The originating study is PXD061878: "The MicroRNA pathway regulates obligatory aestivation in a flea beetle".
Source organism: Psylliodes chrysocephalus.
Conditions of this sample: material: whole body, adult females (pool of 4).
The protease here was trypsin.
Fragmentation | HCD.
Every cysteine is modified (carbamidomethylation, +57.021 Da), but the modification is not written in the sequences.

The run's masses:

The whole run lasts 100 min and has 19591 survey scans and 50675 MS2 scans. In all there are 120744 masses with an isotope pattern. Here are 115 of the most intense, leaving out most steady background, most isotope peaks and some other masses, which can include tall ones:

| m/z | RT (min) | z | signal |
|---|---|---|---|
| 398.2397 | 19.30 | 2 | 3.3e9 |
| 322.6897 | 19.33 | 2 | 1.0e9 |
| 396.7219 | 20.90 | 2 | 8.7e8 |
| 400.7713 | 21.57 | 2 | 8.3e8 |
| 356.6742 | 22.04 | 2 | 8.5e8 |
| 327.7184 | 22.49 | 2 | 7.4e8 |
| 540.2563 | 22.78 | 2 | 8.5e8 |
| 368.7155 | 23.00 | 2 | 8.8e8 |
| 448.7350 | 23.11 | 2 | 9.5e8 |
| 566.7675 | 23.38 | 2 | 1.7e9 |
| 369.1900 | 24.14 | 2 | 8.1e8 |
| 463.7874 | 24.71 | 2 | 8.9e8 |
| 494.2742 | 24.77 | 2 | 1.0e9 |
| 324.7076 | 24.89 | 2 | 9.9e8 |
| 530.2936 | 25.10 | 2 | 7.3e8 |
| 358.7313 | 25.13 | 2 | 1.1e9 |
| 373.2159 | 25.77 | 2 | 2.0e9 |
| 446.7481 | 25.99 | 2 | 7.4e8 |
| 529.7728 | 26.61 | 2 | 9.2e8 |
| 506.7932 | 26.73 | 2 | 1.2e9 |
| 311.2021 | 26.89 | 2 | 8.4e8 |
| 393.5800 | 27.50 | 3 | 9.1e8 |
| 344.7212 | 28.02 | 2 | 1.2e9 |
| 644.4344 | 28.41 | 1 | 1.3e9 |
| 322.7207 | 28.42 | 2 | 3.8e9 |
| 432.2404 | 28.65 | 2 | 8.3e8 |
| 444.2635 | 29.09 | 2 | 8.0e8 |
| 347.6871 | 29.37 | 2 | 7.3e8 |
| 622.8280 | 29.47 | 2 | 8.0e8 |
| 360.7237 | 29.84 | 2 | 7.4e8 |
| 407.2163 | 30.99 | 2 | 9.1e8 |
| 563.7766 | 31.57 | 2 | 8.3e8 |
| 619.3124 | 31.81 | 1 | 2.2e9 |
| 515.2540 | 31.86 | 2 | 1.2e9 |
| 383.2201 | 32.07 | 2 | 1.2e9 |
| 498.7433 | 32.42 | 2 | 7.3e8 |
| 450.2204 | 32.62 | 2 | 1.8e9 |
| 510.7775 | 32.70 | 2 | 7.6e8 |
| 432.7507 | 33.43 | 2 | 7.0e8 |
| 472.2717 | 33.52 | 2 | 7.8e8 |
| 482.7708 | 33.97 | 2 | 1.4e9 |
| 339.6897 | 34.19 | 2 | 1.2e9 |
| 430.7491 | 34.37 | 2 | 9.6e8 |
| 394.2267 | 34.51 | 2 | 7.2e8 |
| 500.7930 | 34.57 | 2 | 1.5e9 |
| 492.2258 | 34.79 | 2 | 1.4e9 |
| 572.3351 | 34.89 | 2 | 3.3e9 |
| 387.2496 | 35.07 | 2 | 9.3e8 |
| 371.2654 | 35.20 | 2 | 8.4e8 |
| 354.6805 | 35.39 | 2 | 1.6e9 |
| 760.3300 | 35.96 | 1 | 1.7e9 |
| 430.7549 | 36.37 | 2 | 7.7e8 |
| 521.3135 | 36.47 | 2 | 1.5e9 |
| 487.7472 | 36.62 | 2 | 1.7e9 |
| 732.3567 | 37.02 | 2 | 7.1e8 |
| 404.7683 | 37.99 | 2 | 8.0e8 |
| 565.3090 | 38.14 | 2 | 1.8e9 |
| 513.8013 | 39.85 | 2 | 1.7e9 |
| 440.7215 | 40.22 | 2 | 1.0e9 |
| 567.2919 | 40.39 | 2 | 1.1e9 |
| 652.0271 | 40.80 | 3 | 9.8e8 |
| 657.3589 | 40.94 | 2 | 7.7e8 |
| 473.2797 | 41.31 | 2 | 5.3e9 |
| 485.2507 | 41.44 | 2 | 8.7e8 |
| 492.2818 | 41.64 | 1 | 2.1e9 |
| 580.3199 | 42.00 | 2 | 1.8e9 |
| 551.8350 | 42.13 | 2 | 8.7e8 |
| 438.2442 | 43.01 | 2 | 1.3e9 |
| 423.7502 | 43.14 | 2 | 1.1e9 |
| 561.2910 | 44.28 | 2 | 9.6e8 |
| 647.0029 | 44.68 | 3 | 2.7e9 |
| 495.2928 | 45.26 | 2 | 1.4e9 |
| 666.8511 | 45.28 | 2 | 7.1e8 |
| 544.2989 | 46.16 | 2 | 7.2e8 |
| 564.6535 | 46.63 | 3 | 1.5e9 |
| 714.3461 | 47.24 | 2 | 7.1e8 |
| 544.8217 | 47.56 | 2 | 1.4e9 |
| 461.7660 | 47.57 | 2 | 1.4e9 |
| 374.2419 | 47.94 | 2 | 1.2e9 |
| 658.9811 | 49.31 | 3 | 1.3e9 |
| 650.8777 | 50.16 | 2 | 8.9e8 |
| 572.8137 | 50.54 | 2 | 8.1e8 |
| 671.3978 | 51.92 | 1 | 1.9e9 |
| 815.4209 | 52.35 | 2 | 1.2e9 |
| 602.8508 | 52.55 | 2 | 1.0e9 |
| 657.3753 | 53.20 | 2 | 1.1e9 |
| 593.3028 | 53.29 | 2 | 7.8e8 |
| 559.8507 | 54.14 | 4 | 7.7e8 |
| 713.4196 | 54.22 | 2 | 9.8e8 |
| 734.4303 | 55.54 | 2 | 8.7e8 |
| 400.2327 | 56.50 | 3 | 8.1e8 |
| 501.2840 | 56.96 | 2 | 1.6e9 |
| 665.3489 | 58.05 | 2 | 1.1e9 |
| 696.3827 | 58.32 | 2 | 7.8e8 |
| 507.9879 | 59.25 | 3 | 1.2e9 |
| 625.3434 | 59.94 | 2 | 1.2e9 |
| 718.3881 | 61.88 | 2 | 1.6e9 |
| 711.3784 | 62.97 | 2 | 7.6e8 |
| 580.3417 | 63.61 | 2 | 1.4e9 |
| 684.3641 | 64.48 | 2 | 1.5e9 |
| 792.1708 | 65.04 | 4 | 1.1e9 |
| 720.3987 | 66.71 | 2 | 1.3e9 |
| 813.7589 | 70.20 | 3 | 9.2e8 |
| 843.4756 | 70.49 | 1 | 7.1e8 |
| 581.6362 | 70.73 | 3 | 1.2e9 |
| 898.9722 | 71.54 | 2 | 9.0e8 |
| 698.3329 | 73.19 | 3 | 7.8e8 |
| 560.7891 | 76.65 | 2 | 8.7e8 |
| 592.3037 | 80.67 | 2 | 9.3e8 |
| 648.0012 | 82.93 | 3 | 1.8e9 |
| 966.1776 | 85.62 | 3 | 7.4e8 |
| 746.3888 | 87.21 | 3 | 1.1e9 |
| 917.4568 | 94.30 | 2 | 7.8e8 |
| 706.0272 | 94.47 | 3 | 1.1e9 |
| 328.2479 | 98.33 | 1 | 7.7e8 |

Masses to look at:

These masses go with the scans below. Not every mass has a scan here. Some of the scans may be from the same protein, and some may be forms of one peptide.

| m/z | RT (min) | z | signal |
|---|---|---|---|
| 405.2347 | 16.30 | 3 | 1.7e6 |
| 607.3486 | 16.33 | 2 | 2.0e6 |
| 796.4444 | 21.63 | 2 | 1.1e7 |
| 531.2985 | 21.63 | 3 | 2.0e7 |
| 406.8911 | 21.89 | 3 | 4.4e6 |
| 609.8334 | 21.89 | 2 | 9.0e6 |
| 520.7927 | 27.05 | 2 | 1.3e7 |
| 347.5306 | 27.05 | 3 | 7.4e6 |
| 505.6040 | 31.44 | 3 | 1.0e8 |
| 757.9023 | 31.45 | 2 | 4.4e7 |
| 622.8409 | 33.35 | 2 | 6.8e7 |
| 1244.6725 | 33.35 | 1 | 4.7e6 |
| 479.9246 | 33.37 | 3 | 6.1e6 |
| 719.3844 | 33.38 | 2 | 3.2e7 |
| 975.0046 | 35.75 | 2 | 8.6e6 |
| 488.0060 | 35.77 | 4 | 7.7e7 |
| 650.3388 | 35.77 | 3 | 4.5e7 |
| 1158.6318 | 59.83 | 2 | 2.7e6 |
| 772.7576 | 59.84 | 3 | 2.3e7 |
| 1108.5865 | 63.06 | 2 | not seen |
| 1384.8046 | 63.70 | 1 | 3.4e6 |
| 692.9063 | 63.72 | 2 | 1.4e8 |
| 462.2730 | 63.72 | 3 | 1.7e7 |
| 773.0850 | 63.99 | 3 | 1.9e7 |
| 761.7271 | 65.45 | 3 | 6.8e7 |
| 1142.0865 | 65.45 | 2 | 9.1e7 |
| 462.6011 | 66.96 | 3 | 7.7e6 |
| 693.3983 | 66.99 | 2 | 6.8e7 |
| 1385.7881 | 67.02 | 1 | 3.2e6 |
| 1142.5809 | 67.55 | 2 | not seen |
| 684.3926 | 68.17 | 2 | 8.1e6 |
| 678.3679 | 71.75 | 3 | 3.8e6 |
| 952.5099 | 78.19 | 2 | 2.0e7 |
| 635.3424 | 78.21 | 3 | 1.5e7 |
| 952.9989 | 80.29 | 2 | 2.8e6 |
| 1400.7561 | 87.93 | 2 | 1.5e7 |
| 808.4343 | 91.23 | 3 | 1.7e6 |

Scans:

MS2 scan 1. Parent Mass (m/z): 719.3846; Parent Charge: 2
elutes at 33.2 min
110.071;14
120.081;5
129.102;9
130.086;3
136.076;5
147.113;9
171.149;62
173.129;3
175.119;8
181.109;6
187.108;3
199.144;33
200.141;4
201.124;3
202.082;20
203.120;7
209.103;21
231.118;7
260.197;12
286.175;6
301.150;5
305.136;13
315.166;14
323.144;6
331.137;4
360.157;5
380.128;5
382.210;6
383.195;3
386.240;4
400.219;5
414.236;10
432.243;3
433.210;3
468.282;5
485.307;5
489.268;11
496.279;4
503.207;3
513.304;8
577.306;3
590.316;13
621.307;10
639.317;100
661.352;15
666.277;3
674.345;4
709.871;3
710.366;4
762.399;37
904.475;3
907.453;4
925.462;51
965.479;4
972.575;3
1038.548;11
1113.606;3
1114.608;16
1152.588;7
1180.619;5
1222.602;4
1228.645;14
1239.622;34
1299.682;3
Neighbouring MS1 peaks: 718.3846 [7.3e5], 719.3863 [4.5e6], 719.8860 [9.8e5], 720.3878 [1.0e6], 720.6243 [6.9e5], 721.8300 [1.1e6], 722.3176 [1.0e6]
Peptide: VVSNLYTATGGDLK, 99%
Explained peaks:
147.113 y1
260.197 y2
432.243 y4
489.268 y5
590.316 y6
661.352 y7
762.399 y8
925.462 y9
1038.548 y10
1152.588 y11
1239.622 y12
199.144 b2
286.175 b3
400.219 b4
513.304 b5
129.102 y1-H2O
130.086 y1-NH3
414.236 y4-H2O
907.453 y9-H2O
1222.602 y12-NH3
382.210 b4-H2O
383.195 b4-NH3
496.279 b5-NH3
171.149 a2
485.307 a5
187.108 internal-VS
202.082 internal-SN
301.150 internal-VSN
315.166 internal-SNL
136.076 imm Y

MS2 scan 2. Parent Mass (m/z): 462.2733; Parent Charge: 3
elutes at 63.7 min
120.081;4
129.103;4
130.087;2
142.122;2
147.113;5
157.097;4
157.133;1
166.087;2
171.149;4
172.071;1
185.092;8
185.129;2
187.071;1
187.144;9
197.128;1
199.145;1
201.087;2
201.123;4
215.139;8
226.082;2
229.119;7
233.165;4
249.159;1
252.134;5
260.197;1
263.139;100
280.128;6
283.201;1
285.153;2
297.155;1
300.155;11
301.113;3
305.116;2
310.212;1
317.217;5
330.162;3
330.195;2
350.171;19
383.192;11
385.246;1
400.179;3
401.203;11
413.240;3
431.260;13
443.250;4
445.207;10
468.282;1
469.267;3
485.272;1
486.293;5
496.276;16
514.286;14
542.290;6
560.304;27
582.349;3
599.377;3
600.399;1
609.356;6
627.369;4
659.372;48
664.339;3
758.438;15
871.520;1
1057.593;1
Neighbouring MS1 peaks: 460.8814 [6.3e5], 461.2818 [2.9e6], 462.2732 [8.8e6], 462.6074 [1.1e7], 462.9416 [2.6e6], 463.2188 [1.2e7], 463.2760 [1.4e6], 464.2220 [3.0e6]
Peptide: LTLDALVVENGLK, 99%
Explained peaks:
147.113 y1
260.197 y2
317.217 y3
431.260 y4
560.304 y5
659.372 y6
758.438 y7
871.520 y8
1057.593 y10
215.139 b2
443.250 b4
514.286 b5
627.369 b6
129.103 y1-H2O
130.087 y1-NH3
542.290 y5-H2O
197.128 b2-H2O
310.212 b3-H2O
496.276 b5-H2O
609.356 b6-H2O
187.144 a2
486.293 a5
599.377 a6
157.133 internal-AL-CO
171.149 internal-VV-CO
172.071 internal-NG
185.129 internal-AL
187.071 internal-DA
199.145 internal-VV
201.123 internal-LD-CO
229.119 internal-LD
285.153 internal-NGL
300.155 internal-LDA
301.113 internal-ENG
400.179 internal-VENG
401.203 internal-TLDA
413.240 internal-LDAL

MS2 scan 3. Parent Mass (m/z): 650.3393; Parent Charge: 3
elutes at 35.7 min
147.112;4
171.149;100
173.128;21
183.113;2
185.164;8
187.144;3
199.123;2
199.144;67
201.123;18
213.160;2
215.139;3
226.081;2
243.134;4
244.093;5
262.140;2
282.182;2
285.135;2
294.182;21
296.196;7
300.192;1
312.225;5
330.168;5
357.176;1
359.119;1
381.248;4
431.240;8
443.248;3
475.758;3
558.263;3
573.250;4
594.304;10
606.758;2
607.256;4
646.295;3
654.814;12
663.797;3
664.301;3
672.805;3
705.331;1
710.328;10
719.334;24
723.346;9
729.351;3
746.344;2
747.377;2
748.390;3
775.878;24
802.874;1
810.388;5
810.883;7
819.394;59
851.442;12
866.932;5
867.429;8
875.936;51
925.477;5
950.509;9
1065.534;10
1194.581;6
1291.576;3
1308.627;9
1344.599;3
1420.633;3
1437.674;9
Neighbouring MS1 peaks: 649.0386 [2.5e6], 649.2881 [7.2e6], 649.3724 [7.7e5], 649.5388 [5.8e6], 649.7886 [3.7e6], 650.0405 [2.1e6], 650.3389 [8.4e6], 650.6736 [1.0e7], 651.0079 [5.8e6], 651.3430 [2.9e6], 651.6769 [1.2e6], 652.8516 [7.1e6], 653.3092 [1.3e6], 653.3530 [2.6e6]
Peptide: VVISIENEDVKEYHFK, 99%
Explained peaks:
147.112 y1
294.182 y2
431.240 y3
594.304 y4
723.346 y5
851.442 y6
950.509 y7
475.758 y7^2
1065.534 y8
1194.581 y9
1308.627 y10
654.814 y10^2
1437.674 y11
719.334 y11^2
775.878 y12^2
819.394 y13^2
875.936 y14^2
925.477 y15^2
199.144 b2
312.225 b3
705.331 y5-H2O
646.295 y10-NH3^2
1420.633 y11-NH3
710.328 y11-H2O^2
810.388 y13-H2O^2
810.883 y13-NH3^2
866.932 y14-H2O^2
381.248 b4-H2O
171.149 a2
173.128 internal-IS-CO
183.113 internal-IS-H2O
185.164 internal-VI-CO
201.123 internal-IS
213.160 internal-VI
215.139 internal-IE-CO
226.081 internal-EN-H2O
243.134 internal-IE
244.093 internal-EN
282.182 internal-VIS-H2O
285.135 internal-HF
300.192 internal-VIS
330.168 internal-SIE
357.176 internal-IEN
359.119 internal-NED
443.248 internal-ISIE
558.263 internal-KEYH
867.429 y14-H2O^2 M+1

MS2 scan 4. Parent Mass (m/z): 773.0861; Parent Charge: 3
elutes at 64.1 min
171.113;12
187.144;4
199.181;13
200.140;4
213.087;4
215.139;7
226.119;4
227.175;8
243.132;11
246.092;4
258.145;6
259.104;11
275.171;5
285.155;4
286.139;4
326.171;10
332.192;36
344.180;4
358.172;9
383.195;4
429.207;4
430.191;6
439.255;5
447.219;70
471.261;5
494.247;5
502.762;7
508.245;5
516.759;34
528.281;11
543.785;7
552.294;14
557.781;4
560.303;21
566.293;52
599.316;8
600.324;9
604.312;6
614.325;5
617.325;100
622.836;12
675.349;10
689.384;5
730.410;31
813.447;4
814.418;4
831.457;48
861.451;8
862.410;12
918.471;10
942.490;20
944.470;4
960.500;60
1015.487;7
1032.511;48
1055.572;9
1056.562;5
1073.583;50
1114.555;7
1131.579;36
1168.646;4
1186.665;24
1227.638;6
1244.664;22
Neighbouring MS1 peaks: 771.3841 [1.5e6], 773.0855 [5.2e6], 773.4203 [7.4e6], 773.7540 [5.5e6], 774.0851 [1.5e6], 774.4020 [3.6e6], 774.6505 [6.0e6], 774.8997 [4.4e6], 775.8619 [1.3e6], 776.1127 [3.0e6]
Peptide: AVNKDFVSGNVLIETIGLN[+0.9840]GQK, 99%
Explained peaks:
275.171 y2
332.192 y3
447.219 y4
560.303 y5
617.325 y6
730.410 y7
831.457 y8
960.500 y9
1073.583 y10
1186.665 y11
171.113 b2
285.155 b3
528.281 b5
675.349 b6
861.451 b8
918.471 b9
1032.511 b10
516.759 b10^2
1131.579 b11
566.293 b11^2
1244.664 b12
622.836 b12^2
258.145 y2-NH3
429.207 y4-H2O
430.191 y4-NH3
813.447 y8-H2O
942.490 y9-H2O
1055.572 y10-H2O
1056.562 y10-NH3
1168.646 y11-H2O
1015.487 b10-NH3
508.245 b10-NH3^2
1114.555 b11-NH3
557.781 b11-NH3^2
1227.638 b12-NH3
614.325 b12-NH3^2
187.144 internal-TI-CO
199.181 internal-LI-CO
215.139 internal-TI
227.175 internal-LI
243.132 internal-IE
259.104 internal-SGN
286.139 internal-GLN[+0.9840]
326.171 internal-IET-H2O
344.180 internal-IET
358.172 internal-NKD

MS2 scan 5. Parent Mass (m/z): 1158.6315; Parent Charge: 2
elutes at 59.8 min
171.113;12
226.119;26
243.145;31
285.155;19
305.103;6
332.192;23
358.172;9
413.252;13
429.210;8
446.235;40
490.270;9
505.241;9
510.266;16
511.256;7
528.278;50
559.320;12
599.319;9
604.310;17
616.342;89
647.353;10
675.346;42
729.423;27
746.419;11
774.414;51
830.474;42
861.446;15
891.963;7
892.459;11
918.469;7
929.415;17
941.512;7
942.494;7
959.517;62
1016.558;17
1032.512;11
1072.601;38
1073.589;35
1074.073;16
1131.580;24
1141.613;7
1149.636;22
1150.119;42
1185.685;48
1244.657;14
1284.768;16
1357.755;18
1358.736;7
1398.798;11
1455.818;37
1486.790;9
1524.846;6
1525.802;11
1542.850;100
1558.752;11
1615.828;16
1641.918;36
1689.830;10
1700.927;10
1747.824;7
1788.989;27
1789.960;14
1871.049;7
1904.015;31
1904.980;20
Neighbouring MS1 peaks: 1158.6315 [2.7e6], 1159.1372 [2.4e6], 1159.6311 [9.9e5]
Against scan 4, this peptide measures about 0.99 Da lighter. Recurring here: scan 4's b5, b6, b8, b9, b10, b11, b12 and y3. Shifted by that mass: that scan's y4 to 446.235, y5 to 559.320, y6 to 616.342, y7 to 729.423, y8 to 830.474.
Peptide: AVNKDFVSGNVLIETIGLNGQK, 99%
Explained peaks:
332.192 y3
446.235 y4
559.320 y5
616.342 y6
729.423 y7
830.474 y8
959.517 y9
1072.601 y10
1185.685 y11
1398.798 y13
1455.818 y14
1542.850 y15
1641.918 y16
1788.989 y17
1904.015 y18
1016.558 y19^2
1073.589 y20^2
171.113 b2
285.155 b3
413.252 b4
528.278 b5
675.346 b6
774.414 b7
861.446 b8
918.469 b9
1032.512 b10
1131.580 b11
1244.657 b12
1357.755 b13
1486.790 b14
1700.927 b16
429.210 y4-NH3
599.319 y6-NH3
941.512 y9-H2O
942.494 y9-NH3
1524.846 y15-H2O
510.266 b5-H2O
511.256 b5-NH3
647.353 a6
746.419 a7
1149.636 parent-H2O^2
1150.119 parent-NH3^2
243.145 internal-NK
358.172 internal-NKD
490.270 internal-KDFV
505.241 internal-NKDF

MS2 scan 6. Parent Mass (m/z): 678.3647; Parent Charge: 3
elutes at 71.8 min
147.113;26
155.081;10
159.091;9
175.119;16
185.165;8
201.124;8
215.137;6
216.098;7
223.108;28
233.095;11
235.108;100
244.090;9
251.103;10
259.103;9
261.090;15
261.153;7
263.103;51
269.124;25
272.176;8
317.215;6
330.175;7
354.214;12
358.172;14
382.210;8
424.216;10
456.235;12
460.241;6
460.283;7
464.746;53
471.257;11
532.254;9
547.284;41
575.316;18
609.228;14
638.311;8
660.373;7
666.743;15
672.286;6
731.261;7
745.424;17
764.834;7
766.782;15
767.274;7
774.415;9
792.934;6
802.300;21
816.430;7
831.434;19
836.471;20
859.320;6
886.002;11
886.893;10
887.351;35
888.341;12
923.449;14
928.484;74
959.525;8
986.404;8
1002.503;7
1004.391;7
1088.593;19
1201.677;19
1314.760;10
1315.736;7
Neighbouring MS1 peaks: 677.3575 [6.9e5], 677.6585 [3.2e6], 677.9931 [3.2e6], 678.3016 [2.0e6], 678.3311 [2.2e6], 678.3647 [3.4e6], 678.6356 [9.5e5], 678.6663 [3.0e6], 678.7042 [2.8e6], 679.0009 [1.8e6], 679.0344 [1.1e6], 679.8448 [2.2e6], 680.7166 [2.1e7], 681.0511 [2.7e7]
Peptide: DFVSGNVLIETIGLN[+0.9840]GQKK, 90%
Explained peaks:
147.113 y1
460.283 y4
575.316 y5
745.424 y7
1088.593 y10
1201.677 y11
1314.760 y12
836.471 y16^2
886.002 y17^2
263.103 b2
928.484 b9-NH3
235.108 a2
259.103 internal-SGN
358.172 internal-VSGN

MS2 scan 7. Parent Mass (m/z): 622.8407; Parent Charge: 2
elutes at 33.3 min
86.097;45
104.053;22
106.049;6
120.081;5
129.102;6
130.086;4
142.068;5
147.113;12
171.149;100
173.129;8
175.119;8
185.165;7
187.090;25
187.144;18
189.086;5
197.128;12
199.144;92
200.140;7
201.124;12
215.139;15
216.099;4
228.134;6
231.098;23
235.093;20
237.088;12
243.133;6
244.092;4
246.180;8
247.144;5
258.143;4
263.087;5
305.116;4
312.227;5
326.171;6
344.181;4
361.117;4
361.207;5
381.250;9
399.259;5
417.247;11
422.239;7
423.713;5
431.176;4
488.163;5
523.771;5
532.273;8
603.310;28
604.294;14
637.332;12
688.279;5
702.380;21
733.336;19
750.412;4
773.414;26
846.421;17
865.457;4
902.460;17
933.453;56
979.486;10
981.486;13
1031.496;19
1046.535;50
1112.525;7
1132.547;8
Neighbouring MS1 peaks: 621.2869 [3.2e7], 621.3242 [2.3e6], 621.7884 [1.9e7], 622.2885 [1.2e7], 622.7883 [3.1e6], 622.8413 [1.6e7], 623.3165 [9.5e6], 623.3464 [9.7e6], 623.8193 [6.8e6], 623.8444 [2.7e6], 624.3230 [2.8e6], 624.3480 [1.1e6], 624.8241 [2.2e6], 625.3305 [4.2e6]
Relative to scan 3, this peptide measures about 704.33 Da lighter. The peaks in common include scan 3's b2, b3 and y1. Moved by the same mass, divided by the ion's charge: that scan's y7 to 246.180 (y2 here), y8 to 361.207 (y3 here), y10 to 604.294 (y5 here), y11 to 733.336 (y6 here), y12^2 to 423.713 (y7^2 here).
Peptide: VVISIENEDVK, 99%
Explained peaks:
147.113 y1
246.180 y2
361.207 y3
604.294 y5
733.336 y6
846.421 y7
423.713 y7^2
933.453 y8
1046.535 y9
523.771 y9^2
199.144 b2
312.227 b3
399.259 b4
129.102 y1-H2O
130.086 y1-NH3
344.181 y3-NH3
381.250 b4-H2O
981.486 b9-H2O
171.149 a2
173.129 internal-IS-CO
201.124 internal-IS
215.139 internal-IE-CO
216.099 internal-EN-CO
243.133 internal-IE
244.092 internal-EN
488.163 internal-ENED
86.097 imm L/I
Further peaks fit a co-eluting peptide: MMDNLSQFQK [z=2] - b2 263.087, y3 422.239, y5 637.332, y6 750.412, y8 979.486

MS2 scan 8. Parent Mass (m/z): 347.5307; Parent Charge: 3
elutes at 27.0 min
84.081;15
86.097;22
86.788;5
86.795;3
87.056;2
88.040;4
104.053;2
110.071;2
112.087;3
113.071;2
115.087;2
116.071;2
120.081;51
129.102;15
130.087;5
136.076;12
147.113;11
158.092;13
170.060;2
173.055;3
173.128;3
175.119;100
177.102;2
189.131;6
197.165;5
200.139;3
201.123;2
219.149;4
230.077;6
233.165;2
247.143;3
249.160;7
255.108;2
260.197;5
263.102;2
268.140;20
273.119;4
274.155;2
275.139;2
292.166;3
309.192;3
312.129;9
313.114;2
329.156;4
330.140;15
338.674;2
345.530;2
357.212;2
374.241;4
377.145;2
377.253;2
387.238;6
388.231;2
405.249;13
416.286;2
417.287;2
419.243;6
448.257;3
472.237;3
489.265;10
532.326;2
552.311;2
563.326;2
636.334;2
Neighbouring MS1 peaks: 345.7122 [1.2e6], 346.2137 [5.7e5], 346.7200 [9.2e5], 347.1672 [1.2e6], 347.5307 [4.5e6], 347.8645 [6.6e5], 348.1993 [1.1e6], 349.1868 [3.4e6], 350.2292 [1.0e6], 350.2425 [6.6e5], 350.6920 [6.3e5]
Peptide: KYIFDNIK, 99%
Explained peaks:
147.113 y1
260.197 y2
374.241 y3
489.265 y4
636.334 y5
292.166 b2
405.249 b3
129.102 y1-H2O
130.087 y1-NH3
357.212 y3-NH3
472.237 y4-NH3
274.155 b2-H2O
275.139 b2-NH3
387.238 b3-H2O
377.253 a3
377.145 internal-FDN
84.081 imm K-NH3
86.097 imm L/I
87.056 imm N
88.040 imm D
120.081 imm F
136.076 imm Y

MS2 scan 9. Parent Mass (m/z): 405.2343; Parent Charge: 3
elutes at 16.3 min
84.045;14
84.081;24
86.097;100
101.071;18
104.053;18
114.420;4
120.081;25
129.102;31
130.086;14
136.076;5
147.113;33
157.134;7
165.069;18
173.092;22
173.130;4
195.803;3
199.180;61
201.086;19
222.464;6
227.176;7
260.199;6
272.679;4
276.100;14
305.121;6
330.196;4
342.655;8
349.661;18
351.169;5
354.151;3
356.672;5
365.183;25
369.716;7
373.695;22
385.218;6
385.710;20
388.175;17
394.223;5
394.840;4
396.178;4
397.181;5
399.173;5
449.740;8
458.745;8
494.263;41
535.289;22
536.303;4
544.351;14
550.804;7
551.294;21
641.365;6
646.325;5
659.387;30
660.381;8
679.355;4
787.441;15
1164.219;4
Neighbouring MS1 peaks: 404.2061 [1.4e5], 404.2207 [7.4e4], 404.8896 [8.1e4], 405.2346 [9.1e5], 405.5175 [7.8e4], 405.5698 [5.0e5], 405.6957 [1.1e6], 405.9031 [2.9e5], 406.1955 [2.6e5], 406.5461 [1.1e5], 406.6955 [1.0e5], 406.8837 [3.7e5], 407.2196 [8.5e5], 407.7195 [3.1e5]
Peptide: IIAEQN[+0.9840]GAIRK, 99%
Explained peaks:
147.113 y1
544.351 y5
272.679 y5^2
659.387 y6
330.196 y6^2
787.441 y7
394.223 y7^2
458.745 y8^2
494.263 y9^2
550.804 y10^2
227.176 b2
129.102 y1-H2O
130.086 y1-NH3
385.710 y7-NH3^2
449.740 y8-H2O^2
199.180 a2
173.092 internal-AE-CO
201.086 internal-AE
84.045 imm E-H2O
84.081 imm K-NH3
86.097 imm L/I
101.071 imm Q

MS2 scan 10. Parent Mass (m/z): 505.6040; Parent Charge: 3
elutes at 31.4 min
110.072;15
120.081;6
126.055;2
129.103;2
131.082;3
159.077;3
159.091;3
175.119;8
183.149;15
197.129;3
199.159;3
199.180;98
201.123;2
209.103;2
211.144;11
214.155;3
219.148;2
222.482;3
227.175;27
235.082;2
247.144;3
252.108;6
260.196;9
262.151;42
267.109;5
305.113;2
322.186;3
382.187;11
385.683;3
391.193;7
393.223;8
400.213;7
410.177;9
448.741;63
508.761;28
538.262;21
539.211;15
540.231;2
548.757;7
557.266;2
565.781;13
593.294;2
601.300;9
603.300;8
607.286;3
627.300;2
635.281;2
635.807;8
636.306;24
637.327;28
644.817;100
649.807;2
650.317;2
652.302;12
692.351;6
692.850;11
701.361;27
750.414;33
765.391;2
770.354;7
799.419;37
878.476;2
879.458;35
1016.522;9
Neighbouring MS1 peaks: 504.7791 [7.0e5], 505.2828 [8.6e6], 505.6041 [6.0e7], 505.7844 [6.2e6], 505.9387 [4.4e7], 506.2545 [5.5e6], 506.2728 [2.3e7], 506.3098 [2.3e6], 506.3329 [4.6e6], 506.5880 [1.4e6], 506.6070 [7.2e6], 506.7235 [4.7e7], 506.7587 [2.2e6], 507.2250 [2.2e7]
Peptide: LLSANHEIVFESR, 99%
Explained peaks:
175.119 y1
262.151 y2
391.193 y3
538.262 y4
637.327 y5
750.414 y6
879.458 y7
1016.522 y8
508.761 y8^2
565.781 y9^2
601.300 y10^2
644.817 y11^2
701.361 y12^2
227.175 b2
765.391 b7
878.476 b8
557.266 y9-NH3^2
635.807 y11-H2O^2
636.306 y11-NH3^2
692.351 y12-H2O^2
692.850 y12-NH3^2
199.180 a2
131.082 internal-SA-CO
159.077 internal-SA
201.123 internal-LS
219.148 internal-VF-CO
247.144 internal-VF
252.108 internal-NH
267.109 internal-HE
410.177 internal-SANH
110.072 imm H
120.081 imm F

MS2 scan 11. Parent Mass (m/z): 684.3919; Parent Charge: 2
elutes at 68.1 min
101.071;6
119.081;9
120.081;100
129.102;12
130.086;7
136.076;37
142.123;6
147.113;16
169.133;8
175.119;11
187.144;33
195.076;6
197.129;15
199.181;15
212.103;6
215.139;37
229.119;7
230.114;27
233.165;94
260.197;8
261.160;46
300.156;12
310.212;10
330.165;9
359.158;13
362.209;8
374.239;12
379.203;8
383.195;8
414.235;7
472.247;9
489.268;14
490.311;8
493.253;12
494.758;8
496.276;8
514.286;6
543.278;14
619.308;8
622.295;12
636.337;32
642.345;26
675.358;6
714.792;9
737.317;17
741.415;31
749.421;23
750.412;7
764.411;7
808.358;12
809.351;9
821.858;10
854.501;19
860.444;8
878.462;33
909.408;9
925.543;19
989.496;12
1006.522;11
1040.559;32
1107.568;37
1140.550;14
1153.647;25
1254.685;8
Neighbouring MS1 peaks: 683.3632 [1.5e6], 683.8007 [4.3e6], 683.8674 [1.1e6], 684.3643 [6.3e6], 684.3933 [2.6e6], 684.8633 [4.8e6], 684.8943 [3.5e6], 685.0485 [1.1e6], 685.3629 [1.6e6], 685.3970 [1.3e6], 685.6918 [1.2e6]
Against scan 2, the neutral mass is about 17.03 Da lighter. Recurring here: scan 2's b2, b5, y1 and y2. Moved by the same mass: that scan's y4 to 414.235, y5 to 543.278, y6 to 642.345, y7 to 741.415, y8 to 854.501.
Peptide: LTLDALVVEN[-17.0265]GLK, 70%
Explained peaks:
147.113 y1
260.197 y2
414.235 y4
543.278 y5
642.345 y6
741.415 y7
854.501 y8
925.543 y9
1040.559 y10
1153.647 y11
1254.685 y12
215.139 b2
514.286 b5
129.102 y1-H2O
130.086 y1-NH3
362.209 y7-H2O^2
197.129 b2-H2O
310.212 b3-H2O
496.276 b5-H2O
187.144 a2
300.156 internal-LDA
330.165 internal-TLD

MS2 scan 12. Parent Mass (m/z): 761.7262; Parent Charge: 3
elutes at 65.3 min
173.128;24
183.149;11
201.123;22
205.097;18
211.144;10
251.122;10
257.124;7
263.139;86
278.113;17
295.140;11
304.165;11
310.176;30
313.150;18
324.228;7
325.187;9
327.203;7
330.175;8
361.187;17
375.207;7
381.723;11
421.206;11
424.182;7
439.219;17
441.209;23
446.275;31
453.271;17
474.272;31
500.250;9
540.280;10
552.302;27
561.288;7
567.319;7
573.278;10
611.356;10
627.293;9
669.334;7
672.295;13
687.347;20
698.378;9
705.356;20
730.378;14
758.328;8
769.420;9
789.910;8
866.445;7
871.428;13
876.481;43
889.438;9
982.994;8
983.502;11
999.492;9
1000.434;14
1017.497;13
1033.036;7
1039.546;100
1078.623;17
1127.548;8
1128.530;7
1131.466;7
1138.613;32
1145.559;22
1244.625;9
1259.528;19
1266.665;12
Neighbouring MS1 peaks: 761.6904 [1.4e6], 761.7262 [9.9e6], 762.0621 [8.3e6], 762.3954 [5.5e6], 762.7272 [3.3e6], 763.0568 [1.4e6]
Peptide: FGVGISGSPSQQVYNPILEYK, 99%
Explained peaks:
310.176 y2
439.219 y3
552.302 y4
381.723 y6^2
876.481 y7
1039.546 y8
1138.613 y9
1266.665 y10
789.910 y13^2
205.097 b2
304.165 b3
361.187 b4
474.272 b5
705.356 b8
889.438 b10
1017.497 b11
1145.559 b12
1244.625 b13
421.206 y3-H2O
687.347 b8-H2O
871.428 b10-H2O
999.492 b11-H2O
1127.548 b12-H2O
1128.530 b12-NH3
446.275 a5
173.128 internal-IS-CO
183.149 internal-PI-CO
201.123 internal-IS
211.144 internal-PI
257.124 internal-QQ
263.139 internal-VY
278.113 internal-YN
295.140 internal-PSQ-H2O
313.150 internal-PSQ
324.228 internal-PIL
325.187 internal-NPI
327.203 internal-GVGI
441.209 internal-PSQQ
453.271 internal-PILE
540.280 internal-PSQQV

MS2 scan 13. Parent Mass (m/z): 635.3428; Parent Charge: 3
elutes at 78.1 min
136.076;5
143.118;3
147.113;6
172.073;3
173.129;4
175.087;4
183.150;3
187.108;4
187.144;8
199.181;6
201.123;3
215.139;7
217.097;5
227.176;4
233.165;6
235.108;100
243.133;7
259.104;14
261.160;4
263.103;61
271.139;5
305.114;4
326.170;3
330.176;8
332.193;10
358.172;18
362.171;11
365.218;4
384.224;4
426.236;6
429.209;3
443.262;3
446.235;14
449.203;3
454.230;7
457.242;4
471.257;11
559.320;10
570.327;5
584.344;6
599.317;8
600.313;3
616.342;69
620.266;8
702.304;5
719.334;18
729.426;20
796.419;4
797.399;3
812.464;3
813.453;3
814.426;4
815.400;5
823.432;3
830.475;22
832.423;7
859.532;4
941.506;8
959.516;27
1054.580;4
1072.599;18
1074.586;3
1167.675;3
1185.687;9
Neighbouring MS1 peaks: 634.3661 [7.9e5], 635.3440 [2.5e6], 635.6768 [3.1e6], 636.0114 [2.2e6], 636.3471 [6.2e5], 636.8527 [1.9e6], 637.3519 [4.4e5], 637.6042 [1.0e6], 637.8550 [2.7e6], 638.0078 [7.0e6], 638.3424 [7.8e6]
Compared with scan 5, this peptide measures about 412.24 Da lighter. Recurring here: scan 5's y4, y5, y6, y7, y8, y9, y10 and y11. Moved by the same mass: scan 5's b6 to 263.103 (b2 here), b7 to 362.171 (b3 here), b8 to 449.203 (b4 here), b10 to 620.266 (b6 here), b11 to 719.334 (b7 here).
Peptide: DFVSGNVLIETIGLNGQK, 99%
Explained peaks:
147.113 y1
332.193 y3
446.235 y4
559.320 y5
616.342 y6
729.426 y7
365.218 y7^2
830.475 y8
959.516 y9
1072.599 y10
1185.687 y11
263.103 b2
362.171 b3
449.203 b4
620.266 b6
719.334 b7
832.423 b8
429.209 y4-NH3
599.317 y6-NH3
812.464 y8-H2O
813.453 y8-NH3
941.506 y9-H2O
471.257 y9-H2O^2
1054.580 y10-H2O
1167.675 y11-H2O
584.344 y11-H2O^2
702.304 b7-NH3
815.400 b8-NH3
235.108 a2
172.073 internal-GN
187.108 internal-VS
187.144 internal-TI-CO
199.181 internal-LI-CO
215.139 internal-TI
227.176 internal-LI
243.133 internal-IE
259.104 internal-SGN
271.139 internal-GNV
358.172 internal-VSGN
384.224 internal-GNVL

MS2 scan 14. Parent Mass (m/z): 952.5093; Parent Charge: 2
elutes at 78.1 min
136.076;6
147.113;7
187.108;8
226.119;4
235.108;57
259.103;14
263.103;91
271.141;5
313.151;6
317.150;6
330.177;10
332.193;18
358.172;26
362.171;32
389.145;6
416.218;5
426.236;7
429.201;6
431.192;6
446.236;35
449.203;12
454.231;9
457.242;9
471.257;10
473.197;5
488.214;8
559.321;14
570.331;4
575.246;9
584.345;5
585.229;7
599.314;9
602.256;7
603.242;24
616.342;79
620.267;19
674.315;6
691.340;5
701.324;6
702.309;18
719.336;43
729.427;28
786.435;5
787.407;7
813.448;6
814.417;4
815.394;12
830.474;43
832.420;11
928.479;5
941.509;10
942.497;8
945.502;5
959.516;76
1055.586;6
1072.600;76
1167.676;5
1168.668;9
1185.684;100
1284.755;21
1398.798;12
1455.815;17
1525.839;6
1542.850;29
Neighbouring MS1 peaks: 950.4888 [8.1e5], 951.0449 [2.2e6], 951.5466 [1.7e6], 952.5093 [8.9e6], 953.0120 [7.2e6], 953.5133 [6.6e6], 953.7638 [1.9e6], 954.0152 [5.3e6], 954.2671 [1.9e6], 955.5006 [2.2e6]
Same neutral mass as scan 13, at another charge and at about the same time. Shared peaks include that scan's y4, y5, y6, y7, y8, y9, y10 and y11.
Peptide: DFVSGNVLIETIGLNGQK, 99%
Explained peaks:
147.113 y1
332.193 y3
446.236 y4
559.321 y5
616.342 y6
729.427 y7
830.474 y8
959.516 y9
1072.600 y10
1185.684 y11
1284.755 y12
1398.798 y13
1455.815 y14
1542.850 y15
263.103 b2
362.171 b3
449.203 b4
620.267 b6
719.336 b7
832.420 b8
945.502 b9
599.314 y6-NH3
813.448 y8-NH3
941.509 y9-H2O
942.497 y9-NH3
471.257 y9-H2O^2
1167.676 y11-H2O
1168.668 y11-NH3
584.345 y11-H2O^2
431.192 b4-H2O
488.214 b5-H2O
602.256 b6-H2O
603.242 b6-NH3
701.324 b7-H2O
702.309 b7-NH3
814.417 b8-H2O
815.394 b8-NH3
928.479 b9-NH3
235.108 a2
691.340 a7
187.108 internal-VS
259.103 internal-SGN
271.141 internal-GNV
358.172 internal-VSGN

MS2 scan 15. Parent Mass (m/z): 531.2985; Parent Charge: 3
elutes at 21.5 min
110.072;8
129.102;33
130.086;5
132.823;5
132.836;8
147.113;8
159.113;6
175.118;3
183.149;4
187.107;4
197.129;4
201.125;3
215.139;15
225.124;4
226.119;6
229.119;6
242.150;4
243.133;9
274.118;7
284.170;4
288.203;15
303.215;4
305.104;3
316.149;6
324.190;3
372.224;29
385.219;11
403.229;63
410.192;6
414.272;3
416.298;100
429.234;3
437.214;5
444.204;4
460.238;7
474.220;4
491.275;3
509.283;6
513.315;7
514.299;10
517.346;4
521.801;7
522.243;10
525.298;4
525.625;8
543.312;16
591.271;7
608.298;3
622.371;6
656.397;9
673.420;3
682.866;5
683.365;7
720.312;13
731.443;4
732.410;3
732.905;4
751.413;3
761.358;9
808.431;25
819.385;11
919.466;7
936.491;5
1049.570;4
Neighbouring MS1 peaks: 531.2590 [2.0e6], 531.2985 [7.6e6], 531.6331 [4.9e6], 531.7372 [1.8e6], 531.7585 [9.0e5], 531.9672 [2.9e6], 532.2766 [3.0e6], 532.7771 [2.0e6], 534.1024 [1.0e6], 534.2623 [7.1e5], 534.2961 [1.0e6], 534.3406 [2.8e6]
Peptide: KVSVELQGELHPQK, 99%
Explained peaks:
147.113 y1
372.224 y3
509.283 y4
622.371 y5
751.413 y6
808.431 y7
936.491 y8
1049.570 y9
525.298 y9^2
682.866 y12^2
732.410 y13^2
414.272 b4
543.312 b5
656.397 b6
129.102 y1-H2O
130.086 y1-NH3
491.275 y4-H2O
919.466 y8-NH3
460.238 y8-NH3^2
525.625 parent-NH3^3
316.149 internal-SVE
429.234 internal-SVEL
437.214 internal-GELH
110.072 imm H
683.365 y12^2 M+1
732.905 y13^2 M+1

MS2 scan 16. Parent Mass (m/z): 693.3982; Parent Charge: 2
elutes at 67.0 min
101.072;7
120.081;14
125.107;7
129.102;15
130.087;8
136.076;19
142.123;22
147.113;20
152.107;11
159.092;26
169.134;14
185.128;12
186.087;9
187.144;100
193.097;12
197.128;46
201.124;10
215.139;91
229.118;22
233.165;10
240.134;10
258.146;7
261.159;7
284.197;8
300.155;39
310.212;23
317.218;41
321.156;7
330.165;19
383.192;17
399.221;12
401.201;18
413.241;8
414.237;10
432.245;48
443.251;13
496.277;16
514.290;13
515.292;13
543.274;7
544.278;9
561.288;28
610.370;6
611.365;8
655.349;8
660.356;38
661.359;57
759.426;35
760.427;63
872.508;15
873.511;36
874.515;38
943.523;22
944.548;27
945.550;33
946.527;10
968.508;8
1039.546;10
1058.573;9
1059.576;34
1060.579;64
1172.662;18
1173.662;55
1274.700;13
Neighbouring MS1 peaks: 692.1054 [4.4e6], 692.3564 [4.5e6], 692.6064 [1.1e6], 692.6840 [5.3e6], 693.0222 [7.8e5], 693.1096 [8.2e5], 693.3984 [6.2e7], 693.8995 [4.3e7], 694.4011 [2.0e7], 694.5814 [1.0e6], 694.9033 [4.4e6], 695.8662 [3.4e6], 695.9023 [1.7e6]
Compared with scan 2, the neutral mass is about 0.98 Da heavier. Recurring here: scan 2's b2, b4, b5, y1 and y3. Moved by the same mass: scan 2's y4 to 432.245, y5 to 561.288, y6 to 660.356, y7 to 759.426, y8 to 872.508.
Peptide: LTLDALVVEN[+0.9840]GLK, 99%
Explained peaks:
147.113 y1
317.218 y3
432.245 y4
561.288 y5
660.356 y6
759.426 y7
872.508 y8
1058.573 y10
215.139 b2
443.251 b4
514.290 b5
129.102 y1-H2O
130.087 y1-NH3
414.237 y4-H2O
543.274 y5-H2O
197.128 b2-H2O
310.212 b3-H2O
496.277 b5-H2O
187.144 a2
284.197 internal-ALV
300.155 internal-LDA
330.165 internal-TLD
399.221 internal-DALV
401.201 internal-TLDA
413.241 internal-LDAL

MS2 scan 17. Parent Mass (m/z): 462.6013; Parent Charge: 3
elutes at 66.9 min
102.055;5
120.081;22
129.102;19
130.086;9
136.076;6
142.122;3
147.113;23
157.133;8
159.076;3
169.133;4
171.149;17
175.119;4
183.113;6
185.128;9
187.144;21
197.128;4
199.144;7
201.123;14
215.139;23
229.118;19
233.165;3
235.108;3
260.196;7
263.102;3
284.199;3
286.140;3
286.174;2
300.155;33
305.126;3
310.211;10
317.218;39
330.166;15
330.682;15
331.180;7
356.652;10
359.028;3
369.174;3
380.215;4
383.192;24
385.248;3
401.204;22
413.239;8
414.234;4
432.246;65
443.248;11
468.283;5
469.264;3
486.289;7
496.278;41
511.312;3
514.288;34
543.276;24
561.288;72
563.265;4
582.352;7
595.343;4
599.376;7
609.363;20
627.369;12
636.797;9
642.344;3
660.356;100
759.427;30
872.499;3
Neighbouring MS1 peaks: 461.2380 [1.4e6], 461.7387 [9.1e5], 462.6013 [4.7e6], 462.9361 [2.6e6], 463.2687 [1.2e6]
The same neutral mass as scan 16, at another charge and at about the same time. Shared peaks include that scan's b5, y1, y3, y4, y5, y6, y7 and y8.
Peptide: LTLDALVVEN[+0.9840]GLK, 99%
Explained peaks:
147.113 y1
260.196 y2
317.218 y3
432.246 y4
561.288 y5
660.356 y6
330.682 y6^2
759.427 y7
380.215 y7^2
872.499 y8
215.139 b2
443.248 b4
514.288 b5
627.369 b6
129.102 y1-H2O
130.086 y1-NH3
414.234 y4-H2O
543.276 y5-H2O
642.344 y6-H2O
197.128 b2-H2O
310.211 b3-H2O
496.278 b5-H2O
609.363 b6-H2O
187.144 a2
486.289 a5
599.376 a6
157.133 internal-AL-CO
171.149 internal-VV-CO
185.128 internal-AL
199.144 internal-VV
201.123 internal-LD-CO
229.118 internal-LD
284.199 internal-ALV
286.140 internal-N[+0.9840]GL
300.155 internal-LDA
330.166 internal-TLD
401.204 internal-TLDA
413.239 internal-LDAL
102.055 imm E

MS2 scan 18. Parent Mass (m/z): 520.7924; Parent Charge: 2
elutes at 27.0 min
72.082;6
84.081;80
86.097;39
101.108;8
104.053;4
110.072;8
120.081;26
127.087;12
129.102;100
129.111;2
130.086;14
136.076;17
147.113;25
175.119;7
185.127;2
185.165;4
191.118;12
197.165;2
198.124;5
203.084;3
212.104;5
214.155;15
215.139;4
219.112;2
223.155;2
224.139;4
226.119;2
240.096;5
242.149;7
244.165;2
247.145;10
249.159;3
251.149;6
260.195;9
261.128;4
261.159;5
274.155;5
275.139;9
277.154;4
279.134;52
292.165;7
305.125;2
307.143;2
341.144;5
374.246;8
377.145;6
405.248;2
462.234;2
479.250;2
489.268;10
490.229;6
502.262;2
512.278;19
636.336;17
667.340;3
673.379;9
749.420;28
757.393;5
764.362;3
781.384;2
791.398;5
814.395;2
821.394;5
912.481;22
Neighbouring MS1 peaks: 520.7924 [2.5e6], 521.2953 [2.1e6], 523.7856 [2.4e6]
The same neutral mass as scan 8, in a different charge state and at about the same time. Shared peaks include that scan's b2, b3, y1, y2, y3, y4 and y5.
Peptide: KYIFDNIK, 99%
Explained peaks:
147.113 y1
260.195 y2
374.246 y3
489.268 y4
636.336 y5
749.420 y6
912.481 y7
292.165 b2
405.248 b3
667.340 b5
781.384 b6
129.102 y1-H2O
130.086 y1-NH3
274.155 b2-H2O
275.139 b2-NH3
764.362 b6-NH3
101.108 a1
512.278 parent-NH3^2
377.145 internal-FDN
490.229 internal-IFDN
84.081 imm K-NH3
86.097 imm L/I
120.081 imm F
136.076 imm Y

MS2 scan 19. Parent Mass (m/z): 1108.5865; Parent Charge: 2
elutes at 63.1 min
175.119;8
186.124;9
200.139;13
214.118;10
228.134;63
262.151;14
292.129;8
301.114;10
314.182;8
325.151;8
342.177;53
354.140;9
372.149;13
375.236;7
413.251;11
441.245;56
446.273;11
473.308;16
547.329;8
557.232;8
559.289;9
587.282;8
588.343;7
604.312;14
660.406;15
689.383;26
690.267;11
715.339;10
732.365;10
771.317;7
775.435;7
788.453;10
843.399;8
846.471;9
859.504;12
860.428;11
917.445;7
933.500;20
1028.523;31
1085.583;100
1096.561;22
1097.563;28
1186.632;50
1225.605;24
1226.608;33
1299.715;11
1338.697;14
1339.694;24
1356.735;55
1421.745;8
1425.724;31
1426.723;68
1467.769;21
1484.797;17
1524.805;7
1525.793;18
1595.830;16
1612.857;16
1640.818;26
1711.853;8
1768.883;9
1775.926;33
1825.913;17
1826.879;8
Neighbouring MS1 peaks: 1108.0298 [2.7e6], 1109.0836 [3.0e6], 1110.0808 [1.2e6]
Peptide: unknown

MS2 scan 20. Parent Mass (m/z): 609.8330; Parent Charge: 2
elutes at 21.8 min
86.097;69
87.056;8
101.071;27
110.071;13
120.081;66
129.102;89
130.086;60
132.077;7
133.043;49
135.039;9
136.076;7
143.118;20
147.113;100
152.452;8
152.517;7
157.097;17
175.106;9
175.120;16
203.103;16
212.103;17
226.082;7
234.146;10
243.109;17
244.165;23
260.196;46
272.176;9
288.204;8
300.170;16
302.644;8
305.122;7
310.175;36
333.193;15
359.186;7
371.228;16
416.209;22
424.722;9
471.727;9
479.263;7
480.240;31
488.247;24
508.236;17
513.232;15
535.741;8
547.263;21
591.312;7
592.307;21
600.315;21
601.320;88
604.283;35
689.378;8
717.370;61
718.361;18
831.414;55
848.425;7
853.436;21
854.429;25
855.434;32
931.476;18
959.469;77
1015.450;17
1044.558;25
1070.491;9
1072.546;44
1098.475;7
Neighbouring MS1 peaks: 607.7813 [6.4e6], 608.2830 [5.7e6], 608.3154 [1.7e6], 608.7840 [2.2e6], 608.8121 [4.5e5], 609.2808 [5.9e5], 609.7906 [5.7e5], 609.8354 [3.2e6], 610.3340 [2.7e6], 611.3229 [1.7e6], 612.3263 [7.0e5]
Peptide: RFNEGLNQLK, 99%
Explained peaks:
147.113 y1
260.196 y2
547.263 b4
604.283 b5
302.644 b5^2
717.370 b6
359.186 b6^2
831.414 b7
416.209 b7^2
959.469 b8
480.240 b8^2
1072.546 b9
129.102 y1-H2O
130.086 y1-NH3
371.228 y3-NH3
1044.558 y9-H2O
471.727 b8-NH3^2
931.476 a8
601.320 parent-NH3^2
243.109 internal-NQ
86.097 imm L/I
87.056 imm N
101.071 imm Q
120.081 imm F

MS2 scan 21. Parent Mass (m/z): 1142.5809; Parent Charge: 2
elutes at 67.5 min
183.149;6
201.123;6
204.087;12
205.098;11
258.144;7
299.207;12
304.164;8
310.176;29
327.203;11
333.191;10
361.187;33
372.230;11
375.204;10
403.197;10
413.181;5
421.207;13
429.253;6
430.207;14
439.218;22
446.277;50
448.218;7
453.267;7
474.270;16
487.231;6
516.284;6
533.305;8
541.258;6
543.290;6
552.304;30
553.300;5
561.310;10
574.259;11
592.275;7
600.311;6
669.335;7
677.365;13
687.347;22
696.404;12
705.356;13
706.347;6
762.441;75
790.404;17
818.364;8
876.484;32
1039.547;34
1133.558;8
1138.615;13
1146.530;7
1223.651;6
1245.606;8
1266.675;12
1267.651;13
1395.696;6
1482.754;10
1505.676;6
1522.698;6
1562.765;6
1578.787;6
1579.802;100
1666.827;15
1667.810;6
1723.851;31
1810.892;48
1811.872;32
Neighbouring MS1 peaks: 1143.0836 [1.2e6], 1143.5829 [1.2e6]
Against scan 12, this peptide measures about 0.99 Da heavier. The peaks in common include that scan's b5, b8, y2, y3, y4, y7, y8 and y9. Shifted by that mass, divided by the ion's charge: that scan's b12 to 1146.530, b13 to 1245.606, y10 to 1267.651, y13^2 to 790.404.
Peptide: FGVGISGSPSQQ[+0.9840]VYNPILEYK, 55%; FGVGISGSPSQ[+0.9840]QVYNPILEYK, 45%
Explained peaks for the leading candidate:
310.176 y2
439.218 y3
552.304 y4
762.441 y6
876.484 y7
1039.547 y8
1138.615 y9
1267.651 y10
1395.696 y11
1482.754 y12
1579.802 y13
790.404 y13^2
1666.827 y14
1723.851 y15
1810.892 y16
205.098 b2
304.164 b3
361.187 b4
474.270 b5
561.310 b6
705.356 b8
1146.530 b12
1245.606 b13
1522.698 b15
421.207 y3-H2O
1562.765 y13-NH3
543.290 b6-H2O
600.311 b7-H2O
687.347 b8-H2O
1505.676 b15-NH3
333.191 a4
446.277 a5
533.305 a6
677.365 a8
1133.558 parent-H2O^2
201.123 internal-IS
258.144 internal-GIS
327.203 internal-GVGI
541.258 internal-PSQQ[+0.9840]V

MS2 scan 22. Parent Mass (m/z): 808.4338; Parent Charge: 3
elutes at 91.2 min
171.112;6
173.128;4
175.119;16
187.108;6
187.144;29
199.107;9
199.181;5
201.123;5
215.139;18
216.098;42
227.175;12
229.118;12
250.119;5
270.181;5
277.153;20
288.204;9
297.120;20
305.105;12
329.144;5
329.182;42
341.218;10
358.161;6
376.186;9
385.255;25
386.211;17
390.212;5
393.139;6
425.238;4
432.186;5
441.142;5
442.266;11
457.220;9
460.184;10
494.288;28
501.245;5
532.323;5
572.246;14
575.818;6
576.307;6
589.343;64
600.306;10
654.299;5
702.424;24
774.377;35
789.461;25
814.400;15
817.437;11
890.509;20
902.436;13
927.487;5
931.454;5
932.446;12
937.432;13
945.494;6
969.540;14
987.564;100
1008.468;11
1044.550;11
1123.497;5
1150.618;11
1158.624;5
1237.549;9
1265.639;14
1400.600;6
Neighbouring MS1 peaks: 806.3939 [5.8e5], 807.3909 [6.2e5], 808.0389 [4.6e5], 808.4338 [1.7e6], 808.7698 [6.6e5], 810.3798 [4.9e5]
Peptide: TNLLFLDVELDYPTSLGFPLR, 99%
Explained peaks:
175.119 y1
288.204 y2
385.255 y3
532.323 y4
789.461 y7
890.509 y8
987.564 y9
494.288 y9^2
1150.618 y10
575.818 y10^2
1265.639 y11
216.098 b2
329.182 b3
442.266 b4
589.343 b5
702.424 b6
817.437 b7
1158.624 b10
969.540 y9-H2O
425.238 b4-NH3
171.112 internal-LG
173.128 internal-SL-CO
199.107 internal-PT
199.181 internal-LL-CO
201.123 internal-SL
227.175 internal-LL
229.118 internal-LD
341.218 internal-NLL
358.161 internal-ELD
376.186 internal-FLD

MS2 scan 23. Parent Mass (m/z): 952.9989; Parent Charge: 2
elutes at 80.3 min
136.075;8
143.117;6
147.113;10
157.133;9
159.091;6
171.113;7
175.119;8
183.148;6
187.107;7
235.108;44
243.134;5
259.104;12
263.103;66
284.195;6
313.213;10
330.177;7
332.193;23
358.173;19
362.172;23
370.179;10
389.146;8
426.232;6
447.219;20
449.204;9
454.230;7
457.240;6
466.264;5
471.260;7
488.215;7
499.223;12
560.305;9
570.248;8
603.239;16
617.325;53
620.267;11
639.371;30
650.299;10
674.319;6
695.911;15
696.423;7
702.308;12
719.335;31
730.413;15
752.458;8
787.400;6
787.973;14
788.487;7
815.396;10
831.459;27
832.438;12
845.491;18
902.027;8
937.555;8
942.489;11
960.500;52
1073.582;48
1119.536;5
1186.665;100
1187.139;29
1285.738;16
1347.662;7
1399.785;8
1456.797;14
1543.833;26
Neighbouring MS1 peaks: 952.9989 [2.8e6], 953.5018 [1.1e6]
Against scan 13, the neutral mass is about 0.98 Da heavier. Recurring here: scan 13's b2, b3, b4, b6, b7, y1 and y3. Moved by the same mass: that scan's y4 to 447.219, y5 to 560.305, y6 to 617.325, y7 to 730.413, y8 to 831.459.
Peptide: DFVSGNVLIETIGLN[+0.9840]GQK, 99%
Explained peaks:
147.113 y1
332.193 y3
447.219 y4
560.305 y5
617.325 y6
730.413 y7
831.459 y8
960.500 y9
1073.582 y10
1186.665 y11
1285.738 y12
1399.785 y13
1456.797 y14
1543.833 y15
263.103 b2
362.172 b3
449.204 b4
620.267 b6
719.335 b7
942.489 y9-H2O
488.215 b5-H2O
603.239 b6-NH3
702.308 b7-NH3
815.396 b8-NH3
235.108 a2
143.117 internal-IG-CO
171.113 internal-IG
187.107 internal-VS
243.134 internal-IE
259.104 internal-SGN
284.195 internal-IGL
358.173 internal-VSGN

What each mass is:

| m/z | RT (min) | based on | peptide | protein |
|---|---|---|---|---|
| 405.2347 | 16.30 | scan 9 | IIAEQN[+0.9840]GAIRK | Apolipophorin (A0A9P0CET2) |
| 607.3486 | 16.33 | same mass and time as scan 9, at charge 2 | IIAEQN[+0.9840]GAIRK | Apolipophorin (A0A9P0CET2) |
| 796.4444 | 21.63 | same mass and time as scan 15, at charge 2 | KVSVELQGELHPQK | Apolipophorin (A0A9P0CET2) |
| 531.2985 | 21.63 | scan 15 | KVSVELQGELHPQK | Apolipophorin (A0A9P0CET2) |
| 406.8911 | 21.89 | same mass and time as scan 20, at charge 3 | RFNEGLNQLK | Apolipophorin (A0A9P0CET2) |
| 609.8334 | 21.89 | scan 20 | RFNEGLNQLK | Apolipophorin (A0A9P0CET2) |
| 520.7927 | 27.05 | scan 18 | KYIFDNIK | Apolipophorin (A0A9P0CET2) |
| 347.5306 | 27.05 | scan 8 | KYIFDNIK | Apolipophorin (A0A9P0CET2) |
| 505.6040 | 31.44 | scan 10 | LLSANHEIVFESR | Apolipophorin (A0A9P0CET2) |
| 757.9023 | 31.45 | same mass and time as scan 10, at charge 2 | LLSANHEIVFESR | Apolipophorin (A0A9P0CET2) |
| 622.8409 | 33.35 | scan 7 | VVISIENEDVK | Apolipophorin (A0A9P0CET2) |
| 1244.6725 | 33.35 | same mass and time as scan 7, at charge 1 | VVISIENEDVK | Apolipophorin (A0A9P0CET2) |
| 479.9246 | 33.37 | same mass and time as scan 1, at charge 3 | VVSNLYTATGGDLK | Apolipophorin (A0A9P0CET2) |
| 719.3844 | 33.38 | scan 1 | VVSNLYTATGGDLK | Apolipophorin (A0A9P0CET2) |
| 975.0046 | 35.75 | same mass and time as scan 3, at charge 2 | VVISIENEDVKEYHFK | Apolipophorin (A0A9P0CET2) |
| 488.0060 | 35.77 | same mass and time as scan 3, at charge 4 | VVISIENEDVKEYHFK | Apolipophorin (A0A9P0CET2) |
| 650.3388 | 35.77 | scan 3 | VVISIENEDVKEYHFK | Apolipophorin (A0A9P0CET2) |
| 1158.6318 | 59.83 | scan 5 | AVNKDFVSGNVLIETIGLNGQK | Apolipophorin (A0A9P0CET2) |
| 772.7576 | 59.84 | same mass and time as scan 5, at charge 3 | AVNKDFVSGNVLIETIGLNGQK | Apolipophorin (A0A9P0CET2) |
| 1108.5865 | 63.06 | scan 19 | unknown | - |
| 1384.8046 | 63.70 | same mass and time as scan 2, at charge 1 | LTLDALVVENGLK | Apolipophorin (A0A9P0CET2) |
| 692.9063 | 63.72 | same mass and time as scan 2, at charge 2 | LTLDALVVENGLK | Apolipophorin (A0A9P0CET2) |
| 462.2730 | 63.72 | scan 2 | LTLDALVVENGLK | Apolipophorin (A0A9P0CET2) |
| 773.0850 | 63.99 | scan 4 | AVNKDFVSGNVLIETIGLN[+0.9840]GQK | Apolipophorin (A0A9P0CET2) |
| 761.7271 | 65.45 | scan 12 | FGVGISGSPSQQVYNPILEYK | Apolipophorin (A0A9P0CET2) |
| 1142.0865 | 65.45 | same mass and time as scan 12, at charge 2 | FGVGISGSPSQQVYNPILEYK | Apolipophorin (A0A9P0CET2) |
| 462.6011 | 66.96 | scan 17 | LTLDALVVEN[+0.9840]GLK | Apolipophorin (A0A9P0CET2) |
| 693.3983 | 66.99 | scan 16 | LTLDALVVEN[+0.9840]GLK | Apolipophorin (A0A9P0CET2) |
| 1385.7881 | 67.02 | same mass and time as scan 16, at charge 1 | LTLDALVVEN[+0.9840]GLK | Apolipophorin (A0A9P0CET2) |
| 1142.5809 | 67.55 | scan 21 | FGVGISGSPSQQ[+0.9840]VYNPILEYK (site uncertain) | Apolipophorin (A0A9P0CET2) |
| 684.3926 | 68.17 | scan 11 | LTLDALVVEN[-17.0265]GLK (uncertain) | Apolipophorin (A0A9P0CET2), if the peptide is right |
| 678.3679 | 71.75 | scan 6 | DFVSGNVLIETIGLN[+0.9840]GQKK | Apolipophorin (A0A9P0CET2) |
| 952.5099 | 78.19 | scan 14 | DFVSGNVLIETIGLNGQK | Apolipophorin (A0A9P0CET2) |
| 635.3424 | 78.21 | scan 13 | DFVSGNVLIETIGLNGQK | Apolipophorin (A0A9P0CET2) |
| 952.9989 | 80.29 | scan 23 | DFVSGNVLIETIGLN[+0.9840]GQK | Apolipophorin (A0A9P0CET2) |
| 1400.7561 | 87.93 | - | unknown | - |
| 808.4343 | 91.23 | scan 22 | TNLLFLDVELDYPTSLGFPLR | Apolipophorin (A0A9P0CET2) |

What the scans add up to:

- Scans 1, 2, 3, 4, 5, 6, 7, 8, 9, 10, 12, 13, 14, 15, 16, 17, 18, 20, 21, 22 and 23: 14 peptides of Apolipophorin (PSYICH_LOCUS3168, A0A9P0CET2). These scans cover residues 780-789, 797-817, 863-889, 912-924, 985-1036, 1079-1099 and 1114-1131 of its 3356 residues. Scan 11 may belong here too.